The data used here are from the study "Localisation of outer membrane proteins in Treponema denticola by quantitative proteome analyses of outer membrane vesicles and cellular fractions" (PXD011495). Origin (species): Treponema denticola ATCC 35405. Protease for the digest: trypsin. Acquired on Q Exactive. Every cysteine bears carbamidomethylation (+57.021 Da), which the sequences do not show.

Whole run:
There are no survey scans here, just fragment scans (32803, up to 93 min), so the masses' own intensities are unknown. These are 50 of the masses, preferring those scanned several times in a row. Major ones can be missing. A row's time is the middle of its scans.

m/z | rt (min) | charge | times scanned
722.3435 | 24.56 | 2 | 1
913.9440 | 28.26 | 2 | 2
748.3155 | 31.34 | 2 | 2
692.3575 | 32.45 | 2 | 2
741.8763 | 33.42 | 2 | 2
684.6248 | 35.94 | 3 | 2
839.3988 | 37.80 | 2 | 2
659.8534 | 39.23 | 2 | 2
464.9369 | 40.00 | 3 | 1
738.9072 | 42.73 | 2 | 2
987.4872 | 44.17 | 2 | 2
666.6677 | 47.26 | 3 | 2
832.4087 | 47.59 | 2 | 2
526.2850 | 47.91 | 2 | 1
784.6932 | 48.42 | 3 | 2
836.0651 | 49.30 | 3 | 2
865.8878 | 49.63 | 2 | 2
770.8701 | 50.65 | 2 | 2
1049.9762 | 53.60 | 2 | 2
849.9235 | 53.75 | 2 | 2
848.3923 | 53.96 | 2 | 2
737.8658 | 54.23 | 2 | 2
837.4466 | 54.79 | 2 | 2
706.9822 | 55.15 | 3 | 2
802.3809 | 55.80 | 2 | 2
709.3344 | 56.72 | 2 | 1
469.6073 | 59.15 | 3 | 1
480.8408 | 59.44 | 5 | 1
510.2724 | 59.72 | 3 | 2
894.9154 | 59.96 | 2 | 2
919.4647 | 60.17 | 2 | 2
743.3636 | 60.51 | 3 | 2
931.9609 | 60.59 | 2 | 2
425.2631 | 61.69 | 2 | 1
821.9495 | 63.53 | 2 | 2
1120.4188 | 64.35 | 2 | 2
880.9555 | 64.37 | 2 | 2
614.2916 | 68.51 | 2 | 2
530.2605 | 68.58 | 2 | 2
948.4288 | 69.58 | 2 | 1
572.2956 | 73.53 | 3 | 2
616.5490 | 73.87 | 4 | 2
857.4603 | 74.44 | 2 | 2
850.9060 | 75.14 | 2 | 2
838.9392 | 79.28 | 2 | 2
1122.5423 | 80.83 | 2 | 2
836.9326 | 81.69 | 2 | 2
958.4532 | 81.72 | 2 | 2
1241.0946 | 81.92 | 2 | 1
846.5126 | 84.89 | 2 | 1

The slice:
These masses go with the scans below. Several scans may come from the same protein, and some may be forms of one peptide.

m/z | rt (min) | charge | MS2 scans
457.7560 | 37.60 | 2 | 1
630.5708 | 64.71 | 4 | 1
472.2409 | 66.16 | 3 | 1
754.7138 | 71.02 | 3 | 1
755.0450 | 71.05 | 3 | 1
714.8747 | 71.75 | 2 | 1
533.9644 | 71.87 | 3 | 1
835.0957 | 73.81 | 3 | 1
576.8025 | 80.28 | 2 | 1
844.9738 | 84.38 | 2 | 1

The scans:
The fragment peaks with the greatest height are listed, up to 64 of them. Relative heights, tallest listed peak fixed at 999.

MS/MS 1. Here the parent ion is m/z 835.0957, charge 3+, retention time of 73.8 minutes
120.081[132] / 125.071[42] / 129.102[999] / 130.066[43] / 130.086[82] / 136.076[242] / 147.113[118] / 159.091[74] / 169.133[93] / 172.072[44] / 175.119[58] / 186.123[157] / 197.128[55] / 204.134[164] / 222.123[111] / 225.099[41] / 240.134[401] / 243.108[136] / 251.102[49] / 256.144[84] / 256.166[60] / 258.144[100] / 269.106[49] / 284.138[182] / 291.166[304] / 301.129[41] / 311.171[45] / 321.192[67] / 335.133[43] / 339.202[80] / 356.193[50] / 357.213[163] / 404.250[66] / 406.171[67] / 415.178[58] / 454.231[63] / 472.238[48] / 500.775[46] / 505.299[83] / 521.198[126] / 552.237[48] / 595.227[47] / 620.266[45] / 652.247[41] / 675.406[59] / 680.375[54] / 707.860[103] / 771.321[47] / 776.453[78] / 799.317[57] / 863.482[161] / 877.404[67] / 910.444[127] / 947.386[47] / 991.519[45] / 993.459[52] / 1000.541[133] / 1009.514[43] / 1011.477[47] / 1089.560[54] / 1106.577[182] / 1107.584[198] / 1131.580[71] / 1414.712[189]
Ions assigned: 147.11 -> y1; 204.13 -> y2; 291.17 -> y3; 404.25 -> y4; 505.30 -> y5; 675.41 -> y7; 776.45 -> y8; 863.48 -> y9; 1000.54 -> y10; 500.78 -> y10++; 1131.58 -> y11; 1414.71 -> y13; 707.86 -> y13++; 258.14 -> b2; 357.21 -> b3; 472.24 -> b4; 877.40 -> b8; 1089.56 -> b10; 129.10 -> y1-H2O; 130.09 -> y1-NH3; 186.12 -> y2-H2O; 240.13 -> b2-H2O; 339.20 -> b3-H2O; 454.23 -> b4-H2O; 169.13 -> VP-CO internal; 172.07 -> GN internal; 197.13 -> VP internal; 225.10 -> HS internal; 243.11 -> GNA internal; 256.14 -> PW-CO internal; 269.11 -> MH internal; 284.14 -> PW internal; 335.13 -> YGN internal; 356.19 -> GNAI internal; 406.17 -> YGNA internal; 415.18 -> PWM internal; 552.24 -> PWMH internal; 136.08 -> imm(Y); 159.09 -> imm(W)
Proposed peptide: EKVDYGNAIVPWMHSTGITISGK
P(correct): 99%

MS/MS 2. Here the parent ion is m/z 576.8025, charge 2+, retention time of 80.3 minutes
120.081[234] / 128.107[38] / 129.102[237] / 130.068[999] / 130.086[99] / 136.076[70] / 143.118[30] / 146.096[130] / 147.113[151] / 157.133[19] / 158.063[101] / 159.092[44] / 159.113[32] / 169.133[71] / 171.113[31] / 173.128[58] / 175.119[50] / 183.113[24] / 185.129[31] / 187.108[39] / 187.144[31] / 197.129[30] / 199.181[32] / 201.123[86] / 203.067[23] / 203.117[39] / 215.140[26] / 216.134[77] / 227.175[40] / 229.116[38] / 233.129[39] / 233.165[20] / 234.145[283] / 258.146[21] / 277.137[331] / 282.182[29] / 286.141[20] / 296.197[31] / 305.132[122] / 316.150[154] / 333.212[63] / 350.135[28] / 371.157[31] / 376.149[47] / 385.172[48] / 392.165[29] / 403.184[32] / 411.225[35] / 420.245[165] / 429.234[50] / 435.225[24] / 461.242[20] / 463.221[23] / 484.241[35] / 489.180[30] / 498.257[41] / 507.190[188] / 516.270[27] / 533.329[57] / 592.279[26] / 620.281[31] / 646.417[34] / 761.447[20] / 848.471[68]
Ions assigned: 147.11 -> y1; 234.15 -> y2; 333.21 -> y3; 420.25 -> y4; 533.33 -> y5; 646.42 -> y6; 761.45 -> y7; 848.47 -> y8; 158.06 -> b1; 305.13 -> b2; 392.17 -> b3; 507.19 -> b4; 129.10 -> y1-H2O; 130.09 -> y1-NH3; 216.13 -> y2-H2O; 489.18 -> b4-H2O; 130.07 -> a1; 277.14 -> a2; 159.11 -> SV-CO internal; 173.13 -> IS-CO internal; 183.11 -> IS-H2O internal; 187.11 -> SV internal; 199.18 -> II-CO internal; 201.12 -> IS internal; 203.07 -> SD internal; 227.18 -> II internal; 229.12 -> DI internal; 316.15 -> SDI internal; 350.14 -> FSD internal; 429.23 -> SDII internal; 463.22 -> FSDI internal; 120.08 -> imm(F)
Proposed peptide: [Delta:H(2)C(2)]-MFSDIISVSK
P(correct): 90%

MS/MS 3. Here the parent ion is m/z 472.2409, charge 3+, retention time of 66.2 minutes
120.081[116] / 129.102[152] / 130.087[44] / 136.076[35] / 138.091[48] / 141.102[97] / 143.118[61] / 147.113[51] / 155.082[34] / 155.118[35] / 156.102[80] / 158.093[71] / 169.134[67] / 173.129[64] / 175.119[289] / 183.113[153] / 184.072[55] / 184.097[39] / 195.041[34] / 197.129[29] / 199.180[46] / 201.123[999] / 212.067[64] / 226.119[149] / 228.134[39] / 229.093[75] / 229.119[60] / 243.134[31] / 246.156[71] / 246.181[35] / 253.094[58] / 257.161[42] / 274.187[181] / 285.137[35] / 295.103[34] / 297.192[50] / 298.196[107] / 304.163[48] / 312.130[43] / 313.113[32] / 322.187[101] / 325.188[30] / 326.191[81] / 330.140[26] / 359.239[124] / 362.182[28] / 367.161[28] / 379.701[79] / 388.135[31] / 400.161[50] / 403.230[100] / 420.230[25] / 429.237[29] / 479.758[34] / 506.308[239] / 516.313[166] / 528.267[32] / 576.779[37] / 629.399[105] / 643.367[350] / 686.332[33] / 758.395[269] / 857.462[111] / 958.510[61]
Ions assigned: 175.12 -> y1; 246.16 -> y2; 359.24 -> y3; 506.31 -> y4; 643.37 -> y5; 322.19 -> y5++; 758.40 -> y6; 379.70 -> y6++; 857.46 -> y7; 429.24 -> y7++; 958.51 -> y8; 479.76 -> y8++; 229.12 -> b2; 158.09 -> y1-NH3; 420.23 -> y7-H2O++; 528.27 -> y9-NH3++; 201.12 -> a2; 228.13 -> LN internal; 229.09 -> NN internal; 253.09 -> DH internal; 312.13 -> NNT-H2O internal; 330.14 -> NNT internal; 400.16 -> DHF internal; 120.08 -> imm(F)
Proposed peptide: DLNNTVDHFLAR
P(correct): 99%

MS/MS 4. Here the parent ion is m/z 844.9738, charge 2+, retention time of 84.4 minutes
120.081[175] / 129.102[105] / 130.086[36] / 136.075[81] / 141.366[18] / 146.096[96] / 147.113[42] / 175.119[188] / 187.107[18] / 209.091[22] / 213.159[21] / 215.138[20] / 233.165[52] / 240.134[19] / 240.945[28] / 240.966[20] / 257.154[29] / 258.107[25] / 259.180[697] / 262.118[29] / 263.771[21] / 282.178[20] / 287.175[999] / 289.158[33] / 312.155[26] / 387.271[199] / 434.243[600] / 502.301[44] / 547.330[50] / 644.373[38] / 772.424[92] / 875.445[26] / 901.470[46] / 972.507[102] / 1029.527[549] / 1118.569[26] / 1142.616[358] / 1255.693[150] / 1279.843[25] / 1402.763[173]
Ions assigned: 175.12 -> y1; 387.27 -> y3; 502.30 -> y4; 644.37 -> y6; 772.42 -> y7; 901.47 -> y8; 972.51 -> y9; 1029.53 -> y10; 1142.62 -> y11; 1255.69 -> y12; 1402.76 -> y13; 287.18 -> b2; 434.24 -> b3; 547.33 -> b4; 146.10 -> a1; 259.18 -> a2; 213.16 -> VL internal; 258.11 -> EQ internal; 120.08 -> imm(F)
Proposed peptide: [Delta:H(2)C(2)]-FLFIIGAEQAADVLR
P(correct): 85%

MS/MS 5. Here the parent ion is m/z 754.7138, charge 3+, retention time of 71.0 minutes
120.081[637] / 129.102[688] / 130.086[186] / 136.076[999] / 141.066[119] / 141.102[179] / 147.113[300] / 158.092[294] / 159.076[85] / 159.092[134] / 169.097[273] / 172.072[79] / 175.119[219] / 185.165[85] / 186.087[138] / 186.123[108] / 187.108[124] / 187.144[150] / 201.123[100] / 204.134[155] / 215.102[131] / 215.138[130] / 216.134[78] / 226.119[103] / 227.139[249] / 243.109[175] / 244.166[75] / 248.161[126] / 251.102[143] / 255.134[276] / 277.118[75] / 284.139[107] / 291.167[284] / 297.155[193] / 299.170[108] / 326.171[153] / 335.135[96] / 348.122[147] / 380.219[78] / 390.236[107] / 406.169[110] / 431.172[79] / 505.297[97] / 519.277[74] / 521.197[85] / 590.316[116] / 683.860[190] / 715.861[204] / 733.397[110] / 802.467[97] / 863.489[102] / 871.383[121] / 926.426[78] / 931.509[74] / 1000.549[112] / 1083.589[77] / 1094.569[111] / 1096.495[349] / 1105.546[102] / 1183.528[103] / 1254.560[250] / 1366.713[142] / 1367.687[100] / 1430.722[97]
Compared with scan 1, this peptide measures about 241.15 Da lighter. Recurring here: scan 1's y1, y2, y3, y5, y9 and y10.
Ions assigned: 147.11 -> y1; 204.13 -> y2; 291.17 -> y3; 505.30 -> y5; 863.49 -> y9; 1000.55 -> y10; 1430.72 -> y13; 715.86 -> y13++; 215.10 -> b2; 129.10 -> y1-H2O; 130.09 -> y1-NH3; 186.12 -> y2-H2O; 380.22 -> y8-NH3++; 1366.71 -> y13-CH4SO; 683.86 -> y13-CH4SO++; 187.11 -> a2; 243.11 -> GNA internal; 299.17 -> NAI internal; 335.14 -> YGN internal; 431.17 -> PWM[Oxidation] internal; 136.08 -> imm(Y); 159.09 -> imm(W)
Proposed peptide: VDYGNAIVPWM[Oxidation]HSTGITISGK
P(correct): 90%

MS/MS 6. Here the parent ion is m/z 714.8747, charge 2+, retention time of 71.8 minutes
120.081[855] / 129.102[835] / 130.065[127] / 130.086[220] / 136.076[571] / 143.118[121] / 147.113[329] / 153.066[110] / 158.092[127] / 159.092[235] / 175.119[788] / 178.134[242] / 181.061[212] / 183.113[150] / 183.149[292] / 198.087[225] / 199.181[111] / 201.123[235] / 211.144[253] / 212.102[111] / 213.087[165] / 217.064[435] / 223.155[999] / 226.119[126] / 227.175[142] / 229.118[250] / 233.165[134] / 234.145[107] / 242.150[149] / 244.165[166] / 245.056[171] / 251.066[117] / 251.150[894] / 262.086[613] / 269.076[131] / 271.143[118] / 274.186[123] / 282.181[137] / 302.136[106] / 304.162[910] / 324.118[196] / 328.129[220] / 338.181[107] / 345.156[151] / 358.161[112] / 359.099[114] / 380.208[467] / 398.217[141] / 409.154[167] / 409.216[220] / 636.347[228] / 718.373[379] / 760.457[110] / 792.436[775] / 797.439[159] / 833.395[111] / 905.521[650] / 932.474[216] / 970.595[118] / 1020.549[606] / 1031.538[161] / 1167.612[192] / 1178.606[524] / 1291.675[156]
Ions assigned: 175.12 -> y1; 304.16 -> y2; 718.37 -> y6; 833.40 -> y7; 932.47 -> y8; 1031.54 -> y9; 1178.61 -> y10; 251.15 -> b2; 398.22 -> b3; 158.09 -> y1-NH3; 380.21 -> b3-H2O; 223.16 -> a2; 302.14 -> VDS internal; 358.16 -> LDE internal; 120.08 -> imm(F)
Proposed peptide: HLFVVDSVLDER
P(correct): 99%

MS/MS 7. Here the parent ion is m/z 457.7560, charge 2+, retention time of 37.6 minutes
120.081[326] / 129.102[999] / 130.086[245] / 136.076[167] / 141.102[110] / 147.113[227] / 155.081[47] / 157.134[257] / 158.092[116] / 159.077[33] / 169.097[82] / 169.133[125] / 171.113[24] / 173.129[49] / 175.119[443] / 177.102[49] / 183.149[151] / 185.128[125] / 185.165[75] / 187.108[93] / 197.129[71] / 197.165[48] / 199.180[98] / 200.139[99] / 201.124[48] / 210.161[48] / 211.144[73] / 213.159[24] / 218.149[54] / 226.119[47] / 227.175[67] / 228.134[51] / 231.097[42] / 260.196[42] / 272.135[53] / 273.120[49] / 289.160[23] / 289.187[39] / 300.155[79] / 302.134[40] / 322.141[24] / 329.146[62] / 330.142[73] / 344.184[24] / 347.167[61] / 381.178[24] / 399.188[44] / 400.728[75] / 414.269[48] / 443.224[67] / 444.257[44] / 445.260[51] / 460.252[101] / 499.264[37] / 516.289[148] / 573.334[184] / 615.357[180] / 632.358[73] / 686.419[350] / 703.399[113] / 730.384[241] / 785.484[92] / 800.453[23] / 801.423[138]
Ions assigned: 175.12 -> y1; 289.16 -> y2; 516.29 -> y4; 615.36 -> y5; 730.38 -> y6; 801.42 -> y7; 185.13 -> b2; 300.16 -> b3; 158.09 -> y1-NH3; 272.14 -> y2-NH3; 499.26 -> y4-NH3; 157.13 -> a2; 329.15 -> DVN internal
Proposed peptide: LADVNLNR
P(correct): 99%

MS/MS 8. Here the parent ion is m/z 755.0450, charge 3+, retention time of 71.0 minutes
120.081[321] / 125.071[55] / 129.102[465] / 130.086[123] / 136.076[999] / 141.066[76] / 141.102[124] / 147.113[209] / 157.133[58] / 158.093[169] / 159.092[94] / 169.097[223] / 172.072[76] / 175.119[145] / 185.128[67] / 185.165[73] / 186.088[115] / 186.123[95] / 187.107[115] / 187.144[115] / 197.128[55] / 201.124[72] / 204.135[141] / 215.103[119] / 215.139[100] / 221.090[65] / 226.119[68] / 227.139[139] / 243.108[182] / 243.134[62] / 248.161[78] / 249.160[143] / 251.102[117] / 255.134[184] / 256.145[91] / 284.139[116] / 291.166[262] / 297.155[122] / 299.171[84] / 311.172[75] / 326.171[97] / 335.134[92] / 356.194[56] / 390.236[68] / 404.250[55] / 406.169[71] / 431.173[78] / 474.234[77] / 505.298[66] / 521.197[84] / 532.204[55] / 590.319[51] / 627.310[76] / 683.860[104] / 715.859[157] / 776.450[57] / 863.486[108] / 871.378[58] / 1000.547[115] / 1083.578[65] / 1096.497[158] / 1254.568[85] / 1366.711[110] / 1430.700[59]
Ions assigned: 147.11 -> y1; 204.14 -> y2; 291.17 -> y3; 404.25 -> y4; 505.30 -> y5; 776.45 -> y8; 863.49 -> y9; 1000.55 -> y10; 1430.70 -> y13; 715.86 -> y13++; 215.10 -> b2; 129.10 -> y1-H2O; 130.09 -> y1-NH3; 186.12 -> y2-H2O; 1083.58 -> y11-CH4SO; 1366.71 -> y13-CH4SO; 683.86 -> y13-CH4SO++; 532.20 -> b5-NH3; 187.11 -> a2; 243.11 -> GNA internal; 299.17 -> NAI internal; 335.13 -> YGN internal; 356.19 -> GNAI internal; 406.17 -> YGNA internal; 431.17 -> PWM[Oxidation] internal; 136.08 -> imm(Y); 159.09 -> imm(W)
Proposed peptide: VDYGNAIVPWM[Oxidation]HSTGITISGK isolated at M+1
P(correct): 85%
Other contenders: VDYGNAIVPW[Oxidation]MHSTGITISGK isolated at M+1 (10%)
Too few site-determining ions to place the modification firmly.

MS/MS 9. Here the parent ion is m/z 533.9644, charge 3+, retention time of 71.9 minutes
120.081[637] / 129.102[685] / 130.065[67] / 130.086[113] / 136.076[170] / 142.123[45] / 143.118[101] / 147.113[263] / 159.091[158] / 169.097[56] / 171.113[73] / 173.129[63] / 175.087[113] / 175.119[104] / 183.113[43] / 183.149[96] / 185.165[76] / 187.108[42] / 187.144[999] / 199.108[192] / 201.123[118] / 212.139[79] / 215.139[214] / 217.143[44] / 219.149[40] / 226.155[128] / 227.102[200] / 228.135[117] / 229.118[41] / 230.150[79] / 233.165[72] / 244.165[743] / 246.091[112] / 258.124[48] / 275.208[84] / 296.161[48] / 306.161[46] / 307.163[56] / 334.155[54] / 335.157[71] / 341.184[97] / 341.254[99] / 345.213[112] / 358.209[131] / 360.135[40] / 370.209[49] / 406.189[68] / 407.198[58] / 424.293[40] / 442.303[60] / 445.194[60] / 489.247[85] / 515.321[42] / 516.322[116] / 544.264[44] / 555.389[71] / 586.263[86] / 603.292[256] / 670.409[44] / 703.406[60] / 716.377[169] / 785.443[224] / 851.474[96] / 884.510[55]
Ions assigned: 147.11 -> y1; 244.17 -> y2; 358.21 -> y3; 489.25 -> y4; 603.29 -> y5; 716.38 -> y6; 341.25 -> b3; 442.30 -> b4; 555.39 -> b5; 670.41 -> b6; 785.44 -> b7; 884.51 -> b8; 129.10 -> y1-H2O; 130.09 -> y1-NH3; 226.16 -> y2-H2O; 341.18 -> y3-NH3; 586.26 -> y5-NH3; 424.29 -> b4-H2O; 360.14 -> NMN internal; 445.19 -> TLDD internal
Proposed peptide: KLVTLDDVINMNPK
P(correct): 99%

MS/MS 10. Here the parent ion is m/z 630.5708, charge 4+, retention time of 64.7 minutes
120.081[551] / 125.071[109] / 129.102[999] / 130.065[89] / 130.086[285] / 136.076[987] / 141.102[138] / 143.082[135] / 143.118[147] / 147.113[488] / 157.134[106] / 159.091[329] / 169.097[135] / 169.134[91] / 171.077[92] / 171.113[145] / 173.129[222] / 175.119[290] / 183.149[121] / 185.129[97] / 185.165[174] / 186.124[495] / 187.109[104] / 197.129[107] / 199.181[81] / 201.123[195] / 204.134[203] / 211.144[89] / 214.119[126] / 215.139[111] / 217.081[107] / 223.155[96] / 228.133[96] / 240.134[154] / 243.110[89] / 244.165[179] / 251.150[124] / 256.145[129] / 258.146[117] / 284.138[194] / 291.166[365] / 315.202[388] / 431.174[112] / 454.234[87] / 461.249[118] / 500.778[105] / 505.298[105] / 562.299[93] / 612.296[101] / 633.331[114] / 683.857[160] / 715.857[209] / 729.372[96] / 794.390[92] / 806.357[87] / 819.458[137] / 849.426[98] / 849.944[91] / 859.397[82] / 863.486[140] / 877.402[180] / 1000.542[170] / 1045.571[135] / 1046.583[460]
Against scan 1, this peptide measures about 15.99 Da heavier. The peaks in common include that scan's b8, y1, y2, y3, y5, y9, y10 and y10++. Shifted by that mass, divided by the ion's charge: scan 1's y13++ to 715.86.
Ions assigned: 147.11 -> y1; 204.13 -> y2; 291.17 -> y3; 505.30 -> y5; 863.49 -> y9; 1000.54 -> y10; 500.78 -> y10++; 715.86 -> y13++; 258.15 -> b2; 806.36 -> b7; 877.40 -> b8; 129.10 -> y1-H2O; 130.09 -> y1-NH3; 186.12 -> y2-H2O; 187.11 -> y2-NH3; 683.86 -> y13-CH4SO++; 240.13 -> b2-H2O; 454.23 -> b4-H2O; 859.40 -> b8-H2O; 243.11 -> GNA internal; 431.17 -> PWM[Oxidation] internal; 136.08 -> imm(Y); 159.09 -> imm(W)
Proposed peptide: EKVDYGNAIVPWM[Oxidation]HSTGITISGK
P(correct): 90%

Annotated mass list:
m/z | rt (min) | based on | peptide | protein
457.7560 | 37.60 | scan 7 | LADVNLNR | Flagellar motor switch protein FliG (Q73N70)
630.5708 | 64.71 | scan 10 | EKVDYGNAIVPWM[Oxidation]HSTGITISGK | TldD/PmbA family protein (Q73N63)
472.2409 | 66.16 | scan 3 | DLNNTVDHFLAR | Flagellar motor switch protein FliG (Q73N70)
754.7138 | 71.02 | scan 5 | VDYGNAIVPWM[Oxidation]HSTGITISGK | TldD/PmbA family protein (Q73N63)
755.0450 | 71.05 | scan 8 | VDYGNAIVPWM[Oxidation]HSTGITISGK isolated at M+1 (site uncertain) | TldD/PmbA family protein (Q73N63)
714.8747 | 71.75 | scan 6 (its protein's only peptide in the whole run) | HLFVVDSVLDER | Lipoprotein, putative (Q73PE2) (rests on one peptide)
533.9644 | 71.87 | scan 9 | KLVTLDDVINMNPK | Flagellar motor switch protein FliG (Q73N70)
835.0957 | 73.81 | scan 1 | EKVDYGNAIVPWMHSTGITISGK | TldD/PmbA family protein (Q73N63)
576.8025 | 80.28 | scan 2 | [Delta:H(2)C(2)]-MFSDIISVSK | TldD/PmbA family protein (Q73N63)
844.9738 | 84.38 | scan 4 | [Delta:H(2)C(2)]-FLFIIGAEQAADVLR | Flagellar motor switch protein FliG (Q73N70)

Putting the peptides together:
- Scans 1, 2, 5, 8 and 10: 3 peptides of TldD/PmbA family protein (TDE_1292, Q73N63). These scans cover residues 403-435 of its 435 residues.
- Scans 3, 4, 7 and 9: 4 peptides of Flagellar motor switch protein FliG (TDE_1285, Q73N70). These scans cover residues 35-49, 204-211, 254-267 and 322-333 of its 355 residues.